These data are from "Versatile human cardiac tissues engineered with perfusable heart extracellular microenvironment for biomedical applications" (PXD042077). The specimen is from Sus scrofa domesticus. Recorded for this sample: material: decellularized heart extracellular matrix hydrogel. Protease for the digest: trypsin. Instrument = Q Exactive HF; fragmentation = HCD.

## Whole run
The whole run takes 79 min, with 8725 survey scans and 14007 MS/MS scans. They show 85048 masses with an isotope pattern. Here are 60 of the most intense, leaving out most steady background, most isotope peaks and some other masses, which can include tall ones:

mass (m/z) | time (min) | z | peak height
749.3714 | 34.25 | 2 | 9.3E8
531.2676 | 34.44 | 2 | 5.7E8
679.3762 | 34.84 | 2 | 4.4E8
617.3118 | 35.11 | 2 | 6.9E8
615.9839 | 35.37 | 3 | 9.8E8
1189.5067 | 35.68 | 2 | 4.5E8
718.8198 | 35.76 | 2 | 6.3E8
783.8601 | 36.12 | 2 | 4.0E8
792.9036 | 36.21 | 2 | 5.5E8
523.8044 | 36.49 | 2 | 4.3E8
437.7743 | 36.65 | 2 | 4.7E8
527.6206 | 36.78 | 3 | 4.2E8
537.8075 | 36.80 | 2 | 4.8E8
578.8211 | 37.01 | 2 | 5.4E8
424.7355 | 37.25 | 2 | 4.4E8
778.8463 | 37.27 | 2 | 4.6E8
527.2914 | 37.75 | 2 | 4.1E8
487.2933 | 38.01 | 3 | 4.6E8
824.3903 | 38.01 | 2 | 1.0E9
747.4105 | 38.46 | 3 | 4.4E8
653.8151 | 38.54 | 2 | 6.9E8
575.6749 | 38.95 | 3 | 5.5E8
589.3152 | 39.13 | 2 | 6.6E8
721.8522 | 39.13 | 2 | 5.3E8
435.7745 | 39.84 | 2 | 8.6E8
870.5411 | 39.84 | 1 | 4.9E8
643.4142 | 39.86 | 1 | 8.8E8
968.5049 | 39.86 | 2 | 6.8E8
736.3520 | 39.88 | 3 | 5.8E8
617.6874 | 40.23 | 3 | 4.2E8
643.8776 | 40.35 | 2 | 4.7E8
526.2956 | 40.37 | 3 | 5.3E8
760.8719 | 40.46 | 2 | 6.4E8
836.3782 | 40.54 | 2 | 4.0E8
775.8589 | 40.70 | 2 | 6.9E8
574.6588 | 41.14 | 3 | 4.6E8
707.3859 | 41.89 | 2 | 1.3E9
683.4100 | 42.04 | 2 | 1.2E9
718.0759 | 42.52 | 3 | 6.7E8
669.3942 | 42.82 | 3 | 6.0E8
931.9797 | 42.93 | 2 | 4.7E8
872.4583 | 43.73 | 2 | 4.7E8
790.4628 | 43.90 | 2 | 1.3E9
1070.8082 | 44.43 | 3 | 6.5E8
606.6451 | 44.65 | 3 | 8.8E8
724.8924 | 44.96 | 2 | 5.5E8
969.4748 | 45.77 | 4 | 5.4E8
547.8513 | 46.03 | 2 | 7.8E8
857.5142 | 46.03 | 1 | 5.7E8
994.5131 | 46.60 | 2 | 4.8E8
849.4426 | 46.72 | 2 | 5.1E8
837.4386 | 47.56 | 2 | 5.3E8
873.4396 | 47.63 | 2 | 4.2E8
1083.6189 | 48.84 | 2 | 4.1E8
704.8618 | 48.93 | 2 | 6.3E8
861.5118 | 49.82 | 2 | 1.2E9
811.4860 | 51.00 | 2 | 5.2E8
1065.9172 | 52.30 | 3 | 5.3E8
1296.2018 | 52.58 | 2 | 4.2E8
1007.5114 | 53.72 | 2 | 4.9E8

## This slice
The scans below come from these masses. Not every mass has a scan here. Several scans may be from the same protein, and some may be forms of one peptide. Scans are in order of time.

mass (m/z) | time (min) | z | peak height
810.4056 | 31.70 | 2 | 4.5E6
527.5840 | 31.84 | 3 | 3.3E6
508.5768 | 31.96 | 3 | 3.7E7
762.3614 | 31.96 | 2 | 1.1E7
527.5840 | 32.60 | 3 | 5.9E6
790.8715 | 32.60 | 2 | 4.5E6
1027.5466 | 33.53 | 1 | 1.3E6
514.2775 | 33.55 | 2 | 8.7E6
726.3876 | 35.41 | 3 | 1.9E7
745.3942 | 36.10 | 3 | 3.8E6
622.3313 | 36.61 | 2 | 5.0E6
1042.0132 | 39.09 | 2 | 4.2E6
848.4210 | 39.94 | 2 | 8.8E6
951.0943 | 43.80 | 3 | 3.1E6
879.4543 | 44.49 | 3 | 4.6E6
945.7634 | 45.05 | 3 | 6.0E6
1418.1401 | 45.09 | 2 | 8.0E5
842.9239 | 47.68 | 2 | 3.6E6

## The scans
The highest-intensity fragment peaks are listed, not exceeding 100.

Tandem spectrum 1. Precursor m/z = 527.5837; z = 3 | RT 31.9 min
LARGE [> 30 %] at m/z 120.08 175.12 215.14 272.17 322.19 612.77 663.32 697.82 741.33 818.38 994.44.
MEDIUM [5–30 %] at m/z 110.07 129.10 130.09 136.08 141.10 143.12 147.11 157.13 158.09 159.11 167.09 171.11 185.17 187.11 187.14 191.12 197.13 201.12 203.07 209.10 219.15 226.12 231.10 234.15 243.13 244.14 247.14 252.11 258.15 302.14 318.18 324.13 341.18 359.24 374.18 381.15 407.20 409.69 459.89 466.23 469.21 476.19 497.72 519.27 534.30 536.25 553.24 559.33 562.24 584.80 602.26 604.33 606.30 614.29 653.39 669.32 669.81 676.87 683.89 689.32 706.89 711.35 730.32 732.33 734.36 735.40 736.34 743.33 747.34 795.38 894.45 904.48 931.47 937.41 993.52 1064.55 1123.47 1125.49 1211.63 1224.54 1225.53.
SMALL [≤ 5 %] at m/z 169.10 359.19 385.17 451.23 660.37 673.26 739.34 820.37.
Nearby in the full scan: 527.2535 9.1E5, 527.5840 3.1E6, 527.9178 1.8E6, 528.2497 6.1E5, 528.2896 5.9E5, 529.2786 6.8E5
Suggested sequence: VSGLTEGH(cam)EYEFR, 90%
Protein: Titin (A0A8D0P1X1)
Fragment annotation:
175.12,y(1)
322.19,y(2)
451.23,y(3)
226.12,y(3)++
614.29,y(4)
743.33,y(5)
937.41,y(6)
469.21,y(6)++
994.44,y(7)
497.72,y(7)++
1123.47,y(8)
562.24,y(8)++
1224.54,y(9)
612.77,y(9)++
669.32,y(10)++
697.82,y(11)++
741.33,y(12)++
187.11,b(2)
158.09,y(1)-NH3
553.24,y(8)-H2O++
732.33,y(12)-H2O++
169.10,b(2)-H2O
159.11,a(2)
258.15,internal-SGL
359.19,internal-SGLT
381.15,internal-EGH(cam)
110.07,immonium H
120.08,immonium F
136.08,immonium Y

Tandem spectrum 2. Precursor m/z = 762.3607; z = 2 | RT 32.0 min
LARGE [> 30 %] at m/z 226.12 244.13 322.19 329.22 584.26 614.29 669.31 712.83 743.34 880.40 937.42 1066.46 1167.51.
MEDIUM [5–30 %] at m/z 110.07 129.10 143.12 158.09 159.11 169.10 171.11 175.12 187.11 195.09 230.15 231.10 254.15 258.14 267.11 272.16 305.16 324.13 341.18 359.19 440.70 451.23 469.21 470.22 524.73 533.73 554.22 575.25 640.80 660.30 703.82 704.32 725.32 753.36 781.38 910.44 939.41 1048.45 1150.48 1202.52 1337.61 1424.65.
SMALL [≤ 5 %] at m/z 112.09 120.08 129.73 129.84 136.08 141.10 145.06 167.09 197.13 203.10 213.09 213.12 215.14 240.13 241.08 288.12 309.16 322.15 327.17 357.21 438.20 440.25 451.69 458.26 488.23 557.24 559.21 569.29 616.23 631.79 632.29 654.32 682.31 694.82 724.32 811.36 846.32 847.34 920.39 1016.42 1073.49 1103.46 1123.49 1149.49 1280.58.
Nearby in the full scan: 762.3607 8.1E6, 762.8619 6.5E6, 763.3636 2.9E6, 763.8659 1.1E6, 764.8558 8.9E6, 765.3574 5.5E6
Compared with scan 1, this peptide measures about 57.02 Da lighter. The peaks in common include scan 1's b(2), y(1), y(2), y(3), y(4) and y(5). Moved by the same mass, divided by the ion's charge: scan 1's y(6) to 880.40, y(6)++ to 440.70, y(7) to 937.42, y(7)++ to 469.21, y(8) to 1066.46.
Suggested sequence: VSGLTEGHEYEFR, 99%
Protein: Titin (A0A8D0P1X1)
Fragment annotation:
175.12,y(1)
322.19,y(2)
451.23,y(3)
614.29,y(4)
743.34,y(5)
880.40,y(6)
440.70,y(6)++
937.42,y(7)
469.21,y(7)++
1066.46,y(8)
533.73,y(8)++
1167.51,y(9)
584.26,y(9)++
640.80,y(10)++
1337.61,y(11)
669.31,y(11)++
1424.65,y(12)
712.83,y(12)++
187.11,b(2)
244.13,b(3)
357.21,b(4)
458.26,b(5)
781.38,b(8)
1073.49,b(10)
158.09,y(1)-NH3
305.16,y(2)-NH3
920.39,y(7)-NH3
1048.45,y(8)-H2O
524.73,y(8)-H2O++
1149.49,y(9)-H2O
1150.48,y(9)-NH3
575.25,y(9)-H2O++
631.79,y(10)-H2O++
660.30,y(11)-H2O++
703.82,y(12)-H2O++
169.10,b(2)-H2O
226.12,b(3)-H2O
440.25,b(5)-H2O
569.29,b(6)-H2O
159.11,a(2)
329.22,a(4)
143.12,internal-GL-CO
145.06,internal-SG
167.09,internal-GH-CO
171.11,internal-GL
195.09,internal-GH
197.13,internal-LT-H2O
203.10,internal-TE-CO
213.09,internal-TE-H2O
215.14,internal-LT
231.10,internal-TE
240.13,internal-SGL-H2O
254.15,internal-GLT-H2O
258.14,internal-SGL
267.11,internal-HE
272.16,internal-GLT
288.12,internal-TEG
324.13,internal-EGH
359.19,internal-SGLT
559.21,internal-HEYE
110.07,immonium H
112.09,immonium R-NH3
120.08,immonium F
136.08,immonium Y
632.29,y(10)-H2O++ iso1
704.32,y(12)-H2O++ iso1

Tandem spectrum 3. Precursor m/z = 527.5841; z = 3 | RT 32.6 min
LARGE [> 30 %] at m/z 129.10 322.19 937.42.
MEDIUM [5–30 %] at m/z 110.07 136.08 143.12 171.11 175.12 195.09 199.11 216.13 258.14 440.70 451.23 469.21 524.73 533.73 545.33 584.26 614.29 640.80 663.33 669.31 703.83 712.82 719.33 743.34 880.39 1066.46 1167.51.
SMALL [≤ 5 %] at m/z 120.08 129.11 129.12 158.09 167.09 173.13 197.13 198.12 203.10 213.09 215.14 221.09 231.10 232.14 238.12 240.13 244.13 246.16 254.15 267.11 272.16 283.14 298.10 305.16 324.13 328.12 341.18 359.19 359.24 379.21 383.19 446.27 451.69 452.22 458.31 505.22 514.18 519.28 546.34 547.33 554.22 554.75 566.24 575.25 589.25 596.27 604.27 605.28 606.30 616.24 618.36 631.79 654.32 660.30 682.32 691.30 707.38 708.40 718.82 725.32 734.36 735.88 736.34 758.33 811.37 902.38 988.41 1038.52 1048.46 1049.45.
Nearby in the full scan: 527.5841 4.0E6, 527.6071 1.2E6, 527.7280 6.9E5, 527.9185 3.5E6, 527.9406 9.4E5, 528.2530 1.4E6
Same precursor as scan 1. A modification may sit on another residue here, which would move the fragments between the two sites. The peaks in common include scan 1's y(1), y(2), y(3), y(4) and y(5).
Suggested sequence: (cam)-VSGLTEGHEYEFR, 90%
Protein: Titin (A0A8D0P1X1)
Fragment annotation:
175.12,y(1)
322.19,y(2)
451.23,y(3)
614.29,y(4)
743.34,y(5)
880.39,y(6)
440.70,y(6)++
937.42,y(7)
469.21,y(7)++
1066.46,y(8)
533.73,y(8)++
1167.51,y(9)
584.26,y(9)++
640.80,y(10)++
669.31,y(11)++
712.82,y(12)++
244.13,b(2)
158.09,y(1)-NH3
305.16,y(2)-NH3
725.32,y(5)-H2O
1048.46,y(8)-H2O
524.73,y(8)-H2O++
575.25,y(9)-H2O++
631.79,y(10)-H2O++
660.30,y(11)-H2O++
283.14,b(3)-H2O
129.10,a(1)
216.13,a(2)
143.12,internal-GL-CO
167.09,internal-GH-CO
171.11,internal-GL
195.09,internal-GH
197.13,internal-LT-H2O
203.10,internal-TE-CO
213.09,internal-TE-H2O
215.14,internal-LT
231.10,internal-TE
240.13,internal-SGL-H2O
254.15,internal-GLT-H2O
258.14,internal-SGL
267.11,internal-HE
272.16,internal-GLT
324.13,internal-EGH
359.19,internal-SGLT
110.07,immonium H
120.08,immonium F
136.08,immonium Y

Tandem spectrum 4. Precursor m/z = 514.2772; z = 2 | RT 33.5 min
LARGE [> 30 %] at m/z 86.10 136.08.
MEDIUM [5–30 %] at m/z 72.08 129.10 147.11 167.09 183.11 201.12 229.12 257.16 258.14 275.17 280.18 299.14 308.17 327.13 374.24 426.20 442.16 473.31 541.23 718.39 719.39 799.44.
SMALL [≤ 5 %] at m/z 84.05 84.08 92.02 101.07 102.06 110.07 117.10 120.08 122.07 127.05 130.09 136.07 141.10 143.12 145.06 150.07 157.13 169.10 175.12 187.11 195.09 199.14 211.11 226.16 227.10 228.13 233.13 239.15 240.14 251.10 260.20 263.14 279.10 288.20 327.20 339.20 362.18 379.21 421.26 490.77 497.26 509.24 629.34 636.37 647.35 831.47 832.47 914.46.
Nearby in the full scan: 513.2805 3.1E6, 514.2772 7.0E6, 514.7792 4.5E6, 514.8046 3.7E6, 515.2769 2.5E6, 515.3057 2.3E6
Suggested sequence: IDYYVVQK, 99%
Protein: Titin (A0A8D0P1X1)
Fragment annotation:
147.11,y(1)
275.17,y(2)
374.24,y(3)
473.31,y(4)
636.37,y(5)
799.44,y(6)
914.46,y(7)
229.12,b(2)
129.10,y(1)-H2O
130.09,y(1)-NH3
257.16,y(2)-H2O
258.14,y(2)-NH3
211.11,b(2)-H2O
201.12,a(2)
199.14,internal-VV
228.13,internal-VQ
251.10,internal-DY-CO
263.14,internal-YV
279.10,internal-DY
299.14,internal-YY-CO
327.13,internal-YY
327.20,internal-VVQ
426.20,internal-YYV
442.16,internal-DYY
541.23,internal-DYYV
72.08,immonium V
84.05,immonium Q-NH3
84.08,immonium K-NH3
86.10,immonium L/I
101.07,immonium Q
136.08,immonium Y

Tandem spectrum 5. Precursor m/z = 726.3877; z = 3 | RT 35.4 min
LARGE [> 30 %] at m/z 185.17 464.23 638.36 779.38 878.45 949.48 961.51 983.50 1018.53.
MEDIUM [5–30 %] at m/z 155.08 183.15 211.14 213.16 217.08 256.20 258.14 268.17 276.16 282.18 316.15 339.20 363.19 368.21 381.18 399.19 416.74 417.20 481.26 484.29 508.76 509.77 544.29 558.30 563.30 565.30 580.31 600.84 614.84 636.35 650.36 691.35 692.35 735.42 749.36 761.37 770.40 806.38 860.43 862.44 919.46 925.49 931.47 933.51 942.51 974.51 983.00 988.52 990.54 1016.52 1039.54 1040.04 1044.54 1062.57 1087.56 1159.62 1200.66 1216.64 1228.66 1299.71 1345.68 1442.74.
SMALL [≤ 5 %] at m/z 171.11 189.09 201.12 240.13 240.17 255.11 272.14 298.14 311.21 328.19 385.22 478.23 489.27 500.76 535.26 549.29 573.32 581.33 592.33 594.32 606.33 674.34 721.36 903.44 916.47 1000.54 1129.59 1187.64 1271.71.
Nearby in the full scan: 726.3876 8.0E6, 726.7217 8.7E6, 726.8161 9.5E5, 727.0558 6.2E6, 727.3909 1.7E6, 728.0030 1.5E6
Suggested sequence: VLDRPGPPEGPLAVSEVTSEK, 99%
Protein: Titin (A0A8D0P1X1)
Fragment annotation:
276.16,y(2)
363.19,y(3)
464.23,y(4)
563.30,y(5)
692.35,y(6)
779.38,y(7)
878.45,y(8)
949.48,y(9)
1062.57,y(10)
1159.62,y(11)
580.31,y(11)++
1216.64,y(12)
1345.68,y(13)
1442.74,y(14)
770.40,y(15)++
925.49,y(18)++
983.00,y(19)++
1039.54,y(20)++
213.16,b(2)
328.19,b(3)
484.29,b(4)
638.36,b(6)
735.42,b(7)
368.21,b(7)++
416.74,b(8)++
961.51,b(9)
481.26,b(9)++
1018.53,b(10)
509.77,b(10)++
558.30,b(11)++
1228.66,b(12)
614.84,b(12)++
1299.71,b(13)
650.36,b(13)++
258.14,y(2)-H2O
674.34,y(6)-H2O
761.37,y(7)-H2O
860.43,y(8)-H2O
931.47,y(9)-H2O
500.76,b(10)-H2O++
549.29,b(11)-H2O++
942.51,b(19)-H2O++
185.17,a(2)
933.51,a(9)
990.54,a(10)
1271.71,a(13)
155.08,internal-PG
171.11,internal-AV
183.15,internal-PL-CO
189.09,internal-TS
201.12,internal-VT
211.14,internal-PL
217.08,internal-SE
268.17,internal-GPL
272.14,internal-DR
282.18,internal-PLA
298.14,internal-VSE-H2O
316.15,internal-VSE
339.20,internal-GPLA
381.18,internal-GPPE
385.22,internal-LDR
417.20,internal-SEVT
478.23,internal-PGPPE
983.50,y(19)++ iso1
1040.04,y(20)++ iso1

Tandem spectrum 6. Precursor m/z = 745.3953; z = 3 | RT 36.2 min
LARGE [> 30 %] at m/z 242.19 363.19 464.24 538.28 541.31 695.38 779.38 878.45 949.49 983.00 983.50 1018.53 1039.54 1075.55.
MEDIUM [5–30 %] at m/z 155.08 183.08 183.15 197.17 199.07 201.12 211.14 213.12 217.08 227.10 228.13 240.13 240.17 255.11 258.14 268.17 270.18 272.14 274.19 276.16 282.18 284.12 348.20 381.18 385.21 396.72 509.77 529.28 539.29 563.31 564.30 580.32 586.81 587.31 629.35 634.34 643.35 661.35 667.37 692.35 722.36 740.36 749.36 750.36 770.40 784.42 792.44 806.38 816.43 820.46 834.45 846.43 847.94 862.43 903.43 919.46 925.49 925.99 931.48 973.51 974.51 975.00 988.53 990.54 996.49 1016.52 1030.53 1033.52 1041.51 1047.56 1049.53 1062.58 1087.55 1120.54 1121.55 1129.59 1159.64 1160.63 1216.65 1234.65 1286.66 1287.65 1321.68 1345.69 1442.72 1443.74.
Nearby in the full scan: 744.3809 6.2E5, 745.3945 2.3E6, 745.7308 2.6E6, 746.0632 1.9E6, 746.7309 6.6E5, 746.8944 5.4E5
Relative to scan 5, this peptide measures about 57.02 Da heavier. Shared peaks include that scan's y(11)++, y(12), y(13), y(14), y(15)++, y(18)++, y(19)++ and y(20)++. Shifted by that mass: scan 5's b(2) to 270.18, b(3) to 385.21, b(4) to 541.31, b(6) to 695.38, b(7) to 792.44.
Suggested sequence: (cam)-VLDRPGPPEGPLAVSEVTSEK, 80%
Protein: Titin (A0A8D0P1X1), if the peptide is right
Fragment annotation:
276.16,y(2)
363.19,y(3)
464.24,y(4)
563.31,y(5)
692.35,y(6)
779.38,y(7)
878.45,y(8)
949.49,y(9)
1062.58,y(10)
580.32,y(11)++
1216.65,y(12)
1345.69,y(13)
1442.72,y(14)
770.40,y(15)++
925.49,y(18)++
983.00,y(19)++
1039.54,y(20)++
270.18,b(2)
385.21,b(3)
541.31,b(4)
695.38,b(6)
348.20,b(6)++
792.44,b(7)
396.72,b(7)++
1018.53,b(9)
509.77,b(9)++
1075.55,b(10)
538.28,b(10)++
586.81,b(11)++
643.35,b(12)++
258.14,y(2)-H2O
931.48,y(9)-H2O
1030.53,y(20)-H2O++
529.28,b(10)-H2O++
634.34,b(12)-H2O++
242.19,a(2)
990.54,a(9)
1047.56,a(10)
155.08,internal-PG
183.15,internal-PL-CO
199.07,internal-SE-H2O
201.12,internal-VT
211.14,internal-PL
217.08,internal-SE
227.10,internal-PE
268.17,internal-GPL
272.14,internal-DR
282.18,internal-PLA
284.12,internal-PEG
381.18,internal-GPPE
587.31,b(11)++ iso1
925.99,y(18)++ iso1
983.50,y(19)++ iso1

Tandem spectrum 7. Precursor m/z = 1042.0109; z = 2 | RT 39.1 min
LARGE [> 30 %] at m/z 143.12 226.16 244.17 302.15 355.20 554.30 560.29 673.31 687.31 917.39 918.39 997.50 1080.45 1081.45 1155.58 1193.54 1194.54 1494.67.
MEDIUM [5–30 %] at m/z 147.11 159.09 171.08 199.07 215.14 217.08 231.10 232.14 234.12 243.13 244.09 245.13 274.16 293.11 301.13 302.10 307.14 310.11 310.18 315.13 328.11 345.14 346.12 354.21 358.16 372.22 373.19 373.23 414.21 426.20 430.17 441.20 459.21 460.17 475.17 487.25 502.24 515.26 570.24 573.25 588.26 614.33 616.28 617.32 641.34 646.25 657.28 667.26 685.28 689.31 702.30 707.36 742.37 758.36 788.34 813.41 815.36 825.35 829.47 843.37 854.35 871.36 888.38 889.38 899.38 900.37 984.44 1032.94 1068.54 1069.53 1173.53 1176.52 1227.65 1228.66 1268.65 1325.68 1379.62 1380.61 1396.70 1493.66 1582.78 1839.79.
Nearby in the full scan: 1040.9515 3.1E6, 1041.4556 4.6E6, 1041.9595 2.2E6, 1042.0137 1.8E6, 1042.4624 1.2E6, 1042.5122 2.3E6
Suggested sequence: (cam)-IMAENAAGISAPSATSPFYK, 75%
Protein: Titin (A0A8D0P1X1), if the peptide is right
Fragment annotation:
147.11,y(1)
310.18,y(2)
554.30,y(4)
641.34,y(5)
742.37,y(6)
813.41,y(7)
997.50,y(9)
1068.54,y(10)
1155.58,y(11)
1268.65,y(12)
1325.68,y(13)
1396.70,y(14)
302.15,b(2)
373.19,b(3)
502.24,b(4)
616.28,b(5)
687.31,b(6)
758.36,b(7)
815.36,b(8)
143.12,a(1)
274.16,a(2)
315.13,internal-AEN

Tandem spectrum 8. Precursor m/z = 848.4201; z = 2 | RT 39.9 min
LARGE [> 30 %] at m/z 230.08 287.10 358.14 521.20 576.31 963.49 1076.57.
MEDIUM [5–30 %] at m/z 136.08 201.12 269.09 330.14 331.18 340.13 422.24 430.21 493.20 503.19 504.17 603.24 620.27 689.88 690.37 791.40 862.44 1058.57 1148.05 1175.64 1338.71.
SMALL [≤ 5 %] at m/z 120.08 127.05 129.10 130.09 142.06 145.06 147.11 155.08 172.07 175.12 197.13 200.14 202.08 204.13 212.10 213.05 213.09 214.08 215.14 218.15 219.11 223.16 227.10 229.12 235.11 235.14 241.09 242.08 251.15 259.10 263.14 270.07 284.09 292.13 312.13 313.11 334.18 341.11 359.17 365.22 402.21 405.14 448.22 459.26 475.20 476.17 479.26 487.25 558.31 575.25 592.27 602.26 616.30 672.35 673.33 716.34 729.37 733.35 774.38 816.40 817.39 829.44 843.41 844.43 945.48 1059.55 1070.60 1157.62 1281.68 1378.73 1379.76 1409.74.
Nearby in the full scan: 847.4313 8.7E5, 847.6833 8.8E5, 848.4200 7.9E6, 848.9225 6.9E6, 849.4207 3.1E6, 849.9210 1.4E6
Suggested sequence: (cam)-DGGAYVLTATNPGGFAK, 35%; or D(cam)GGAYVLTATNPGGFAK, 15%
Protein: Titin (A0A8D0P1X1), if the peptide is right
Fragment annotation for the leading candidate:
147.11,y(1)
218.15,y(2)
365.22,y(3)
422.24,y(4)
479.26,y(5)
576.31,y(6)
791.40,y(8)
862.44,y(9)
963.49,y(10)
1076.57,y(11)
1175.64,y(12)
1338.71,y(13)
1409.74,y(14)
230.08,b(2)
287.10,b(3)
358.14,b(4)
521.20,b(5)
620.27,b(6)
733.35,b(7)
129.10,y(1)-H2O
130.09,y(1)-NH3
200.14,y(2)-H2O
201.12,y(2)-NH3
673.33,y(7)-NH3
774.38,y(8)-NH3
844.43,y(9)-H2O
945.48,y(10)-H2O
1058.57,y(11)-H2O
1059.55,y(11)-NH3
269.09,b(3)-H2O
340.13,b(4)-H2O
503.19,b(5)-H2O
602.26,b(6)-H2O
816.40,b(8)-H2O
145.06,a(1)
202.08,a(2)
259.10,a(3)
330.14,a(4)
493.20,a(5)
592.27,a(6)
155.08,internal-PG
197.13,internal-LT-H2O
212.10,internal-NP
215.14,internal-LT
219.11,internal-FA
235.11,internal-AY
235.14,internal-YV-CO
263.14,internal-YV
292.13,internal-GAY
334.18,internal-AYV
359.17,internal-PGGF
430.21,internal-PGGFA
120.08,immonium F
136.08,immonium Y

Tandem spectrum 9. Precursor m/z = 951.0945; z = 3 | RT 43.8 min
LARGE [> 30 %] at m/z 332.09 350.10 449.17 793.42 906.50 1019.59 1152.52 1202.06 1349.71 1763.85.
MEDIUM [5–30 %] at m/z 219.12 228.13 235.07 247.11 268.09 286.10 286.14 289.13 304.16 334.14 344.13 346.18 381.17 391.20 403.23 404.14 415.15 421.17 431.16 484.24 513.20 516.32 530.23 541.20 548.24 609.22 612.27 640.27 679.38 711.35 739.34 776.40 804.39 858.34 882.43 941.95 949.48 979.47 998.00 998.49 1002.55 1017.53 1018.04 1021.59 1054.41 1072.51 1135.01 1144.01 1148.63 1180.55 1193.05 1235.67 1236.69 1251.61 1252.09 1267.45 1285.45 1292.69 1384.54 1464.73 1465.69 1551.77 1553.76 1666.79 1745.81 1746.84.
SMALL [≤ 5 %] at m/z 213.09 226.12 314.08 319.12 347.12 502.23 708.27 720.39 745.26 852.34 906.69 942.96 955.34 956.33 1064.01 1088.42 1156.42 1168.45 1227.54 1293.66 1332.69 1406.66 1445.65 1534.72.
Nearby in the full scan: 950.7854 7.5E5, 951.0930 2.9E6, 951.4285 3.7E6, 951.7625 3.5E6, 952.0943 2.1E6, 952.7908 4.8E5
Suggested sequence: DSM(ox)VVC(cam)WGHPDSDGGSEIINYIVER, 99%
Protein: Titin (A0A8D0P1X1)
Fragment annotation:
304.16,y(2)
403.23,y(3)
516.32,y(4)
679.38,y(5)
793.42,y(6)
906.50,y(7)
1019.59,y(8)
1148.63,y(9)
1235.67,y(10)
1292.69,y(11)
1349.71,y(12)
1464.73,y(13)
1551.77,y(14)
1666.79,y(15)
1763.85,y(16)
882.43,y(16)++
979.47,y(18)++
1072.51,y(19)++
1152.52,y(20)++
1202.06,y(21)++
350.10,b(3)
449.17,b(4)
548.24,b(5)
708.27,b(6)
1088.42,b(9)
1002.55,y(8)-NH3
1332.69,y(12)-NH3
1746.84,y(16)-NH3
941.95,y(17)-H2O++
1144.01,y(20)-NH3++
1193.05,y(21)-H2O++
286.10,b(3)-CH4SO
332.09,b(3)-H2O
431.16,b(4)-H2O
484.24,b(5)-CH4SO
530.23,b(5)-H2O
421.17,a(4)
213.09,internal-PD
219.12,internal-M(ox)V-CO
228.13,internal-IN
235.07,internal-SM(ox)
247.11,internal-M(ox)V
319.12,internal-C(cam)W-CO
334.14,internal-SM(ox)V
346.18,internal-M(ox)VV
347.12,internal-C(cam)W
381.17,internal-WGH
391.20,internal-INY
404.14,internal-C(cam)WG
415.15,internal-PDSD
541.20,internal-C(cam)WGH

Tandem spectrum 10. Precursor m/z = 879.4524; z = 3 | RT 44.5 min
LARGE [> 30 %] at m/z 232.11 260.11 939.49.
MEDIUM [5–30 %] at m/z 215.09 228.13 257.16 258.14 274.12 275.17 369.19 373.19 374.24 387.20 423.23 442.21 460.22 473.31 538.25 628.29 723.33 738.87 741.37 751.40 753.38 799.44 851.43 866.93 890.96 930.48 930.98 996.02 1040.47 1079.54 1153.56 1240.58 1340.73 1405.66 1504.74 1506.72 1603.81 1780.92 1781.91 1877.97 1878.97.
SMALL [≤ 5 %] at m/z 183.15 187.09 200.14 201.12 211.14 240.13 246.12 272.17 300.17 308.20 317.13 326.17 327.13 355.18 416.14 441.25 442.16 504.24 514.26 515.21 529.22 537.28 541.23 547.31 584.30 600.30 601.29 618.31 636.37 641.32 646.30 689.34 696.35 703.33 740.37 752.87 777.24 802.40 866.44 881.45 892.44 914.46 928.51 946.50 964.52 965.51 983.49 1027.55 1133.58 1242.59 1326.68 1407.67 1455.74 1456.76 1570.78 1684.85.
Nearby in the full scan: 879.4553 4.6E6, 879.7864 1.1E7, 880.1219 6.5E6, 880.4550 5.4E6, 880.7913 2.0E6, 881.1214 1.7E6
Compared with scan 4, the neutral mass is about 1608.80 Da heavier. Shared peaks include scan 4's y(2), y(3), y(4), y(5), y(6) and y(7).
Suggested sequence: C(cam)VLSWLPPLDDGGAKIDYYVVQK, 99%
Protein: Titin (A0A8D0P1X1)
Fragment annotation:
275.17,y(2)
374.24,y(3)
473.31,y(4)
636.37,y(5)
799.44,y(6)
914.46,y(7)
1027.55,y(8)
1340.73,y(12)
1455.74,y(13)
1570.78,y(14)
1780.92,y(16)
890.96,y(16)++
1877.97,y(17)
939.49,y(17)++
996.02,y(18)++
260.11,b(2)
373.19,b(3)
460.22,b(4)
646.30,b(5)
257.16,y(2)-H2O
258.14,y(2)-NH3
930.48,y(17)-H2O++
930.98,y(17)-NH3++
355.18,b(3)-H2O
442.21,b(4)-H2O
628.29,b(5)-H2O
741.37,b(6)-H2O
232.11,a(2)
618.31,a(5)
183.15,internal-LP-CO
200.14,internal-AK
201.12,internal-LS
211.14,internal-LP
228.13,internal-VQ
246.12,internal-SW-CO
272.17,internal-WL-CO
274.12,internal-SW
300.17,internal-WL
308.20,internal-LPP
326.17,internal-PLD
327.13,internal-YY
369.19,internal-LSW-H2O
387.20,internal-LSW
423.23,internal-PPLD
442.16,internal-DYY
538.25,internal-PPLDD
541.23,internal-DYYV
1781.91,y(16) iso1
1878.97,y(17) iso1

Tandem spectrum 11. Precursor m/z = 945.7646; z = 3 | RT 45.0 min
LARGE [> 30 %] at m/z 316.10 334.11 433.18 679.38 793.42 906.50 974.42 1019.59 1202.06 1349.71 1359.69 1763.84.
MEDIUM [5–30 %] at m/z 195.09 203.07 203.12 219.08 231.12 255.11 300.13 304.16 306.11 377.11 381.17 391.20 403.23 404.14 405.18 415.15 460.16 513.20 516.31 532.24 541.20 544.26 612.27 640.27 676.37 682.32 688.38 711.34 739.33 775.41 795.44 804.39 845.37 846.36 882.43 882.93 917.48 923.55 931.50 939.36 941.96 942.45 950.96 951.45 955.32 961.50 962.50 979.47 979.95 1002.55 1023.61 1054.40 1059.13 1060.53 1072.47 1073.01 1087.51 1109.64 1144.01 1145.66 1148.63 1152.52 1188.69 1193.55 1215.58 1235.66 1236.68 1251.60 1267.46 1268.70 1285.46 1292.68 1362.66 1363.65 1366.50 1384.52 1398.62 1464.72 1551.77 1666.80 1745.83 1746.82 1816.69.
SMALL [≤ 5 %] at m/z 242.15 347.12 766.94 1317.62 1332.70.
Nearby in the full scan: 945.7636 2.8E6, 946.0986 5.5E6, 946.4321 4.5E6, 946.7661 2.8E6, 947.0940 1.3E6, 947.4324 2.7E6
Relative to scan 9, this peptide measures about 15.99 Da lighter. Shared peaks include that scan's y(12), y(14), y(15), y(16), y(16)++, y(18)++, y(20)++ and y(21)++. Moved by the same mass: scan 9's b(3) to 334.11, b(4) to 433.18, b(5) to 532.24.
Suggested sequence: DSMVVC(cam)WGHPDSDGGSEIINYIVER, 99%
Protein: Titin (A0A8D0P1X1)
Fragment annotation:
304.16,y(2)
403.23,y(3)
516.31,y(4)
679.38,y(5)
793.42,y(6)
906.50,y(7)
1019.59,y(8)
1148.63,y(9)
1235.66,y(10)
1292.68,y(11)
1349.71,y(12)
1551.77,y(14)
1666.80,y(15)
1763.84,y(16)
882.43,y(16)++
950.96,y(17)++
979.47,y(18)++
1152.52,y(20)++
1202.06,y(21)++
203.07,b(2)
334.11,b(3)
433.18,b(4)
532.24,b(5)
1816.69,b(17)
775.41,y(6)-H2O
1002.55,y(8)-NH3
1745.83,y(16)-H2O
1746.82,y(16)-NH3
941.96,y(17)-H2O++
942.45,y(17)-NH3++
1144.01,y(20)-NH3++
1193.55,y(21)-NH3++
316.10,b(3)-H2O
306.11,a(3)
405.18,a(4)
195.09,internal-GH
203.12,internal-MV-CO
219.08,internal-SM
231.12,internal-MV
347.12,internal-C(cam)W
381.17,internal-WGH
391.20,internal-INY
404.14,internal-C(cam)WG
415.15,internal-PDSD
541.20,internal-C(cam)WGH
882.93,y(16)++ iso1

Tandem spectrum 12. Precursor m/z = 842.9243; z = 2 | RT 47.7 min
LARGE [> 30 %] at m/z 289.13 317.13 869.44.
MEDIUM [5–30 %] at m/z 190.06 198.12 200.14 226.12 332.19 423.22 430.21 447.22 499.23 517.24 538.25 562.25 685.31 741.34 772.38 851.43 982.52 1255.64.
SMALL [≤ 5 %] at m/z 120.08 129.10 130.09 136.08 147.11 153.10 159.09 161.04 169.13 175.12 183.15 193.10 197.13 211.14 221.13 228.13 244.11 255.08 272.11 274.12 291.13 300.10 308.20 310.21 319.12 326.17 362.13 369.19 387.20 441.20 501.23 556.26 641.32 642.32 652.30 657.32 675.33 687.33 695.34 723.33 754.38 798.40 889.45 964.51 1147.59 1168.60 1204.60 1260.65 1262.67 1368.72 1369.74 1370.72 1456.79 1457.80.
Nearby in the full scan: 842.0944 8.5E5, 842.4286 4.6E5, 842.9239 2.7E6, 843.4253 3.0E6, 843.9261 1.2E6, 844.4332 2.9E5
Suggested sequence: (cam)-C(cam)VLSWLPPLDDGGAK, 70%
Protein: Titin (A0A8D0P1X1), if the peptide is right
Fragment annotation:
147.11,y(1)
332.19,y(4)
447.22,y(5)
562.25,y(6)
675.33,y(7)
772.38,y(8)
869.44,y(9)
982.52,y(10)
1168.60,y(11)
1255.64,y(12)
1368.72,y(13)
317.13,b(2)
430.21,b(3)
517.24,b(4)
129.10,y(1)-H2O
130.09,y(1)-NH3
200.14,y(2)-H2O
657.32,y(7)-H2O
754.38,y(8)-H2O
851.43,y(9)-H2O
964.51,y(10)-H2O
499.23,b(4)-H2O
685.31,b(5)-H2O
798.40,b(6)-H2O
190.06,a(1)
289.13,a(2)
183.15,internal-LP-CO
211.14,internal-LP
274.12,internal-SW
308.20,internal-LPP
326.17,internal-PLD
369.19,internal-LSW-H2O
387.20,internal-LSW
423.22,internal-PPLD
441.20,internal-PLDD
538.25,internal-PPLDD
159.09,immonium W

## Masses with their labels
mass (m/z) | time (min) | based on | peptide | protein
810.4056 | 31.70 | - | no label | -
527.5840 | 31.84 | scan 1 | VSGLTEGH(cam)EYEFR | Titin (A0A8D0P1X1)
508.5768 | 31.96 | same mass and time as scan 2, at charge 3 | VSGLTEGHEYEFR | Titin (A0A8D0P1X1)
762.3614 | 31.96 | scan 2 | VSGLTEGHEYEFR | Titin (A0A8D0P1X1)
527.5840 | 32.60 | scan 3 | (cam)-VSGLTEGHEYEFR | Titin (A0A8D0P1X1)
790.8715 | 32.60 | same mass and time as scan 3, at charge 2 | (cam)-VSGLTEGHEYEFR | Titin (A0A8D0P1X1)
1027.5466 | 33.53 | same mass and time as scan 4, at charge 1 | IDYYVVQK | Titin (A0A8D0P1X1)
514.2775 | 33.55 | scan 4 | IDYYVVQK | Titin (A0A8D0P1X1)
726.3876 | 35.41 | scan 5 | VLDRPGPPEGPLAVSEVTSEK | Titin (A0A8D0P1X1)
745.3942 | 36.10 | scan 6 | (cam)-VLDRPGPPEGPLAVSEVTSEK (uncertain) | Titin (A0A8D0P1X1), if the peptide is right
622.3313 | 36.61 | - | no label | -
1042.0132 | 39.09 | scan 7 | (cam)-IMAENAAGISAPSATSPFYK (uncertain) | Titin (A0A8D0P1X1), if the peptide is right
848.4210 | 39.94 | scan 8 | (cam)-DGGAYVLTATNPGGFAK (only a guess) | Titin (A0A8D0P1X1), if the peptide is right
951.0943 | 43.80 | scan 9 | DSM(ox)VVC(cam)WGHPDSDGGSEIINYIVER | Titin (A0A8D0P1X1)
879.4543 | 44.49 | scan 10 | C(cam)VLSWLPPLDDGGAKIDYYVVQK | Titin (A0A8D0P1X1)
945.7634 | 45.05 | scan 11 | DSMVVC(cam)WGHPDSDGGSEIINYIVER | Titin (A0A8D0P1X1)
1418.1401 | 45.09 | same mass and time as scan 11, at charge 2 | DSMVVC(cam)WGHPDSDGGSEIINYIVER | Titin (A0A8D0P1X1)
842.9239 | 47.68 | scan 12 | (cam)-C(cam)VLSWLPPLDDGGAK (uncertain) | Titin (A0A8D0P1X1), if the peptide is right

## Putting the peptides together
- Scans 1, 2, 3, 4, 5, 9, 10 and 11: 5 peptides of Titin (A0A8D0P1X1). These scans cover residues 15159-15202, 15277-15301 and 15324-15336 of its 27034 residues. Scans 6, 7, 8 and 12 may belong here too.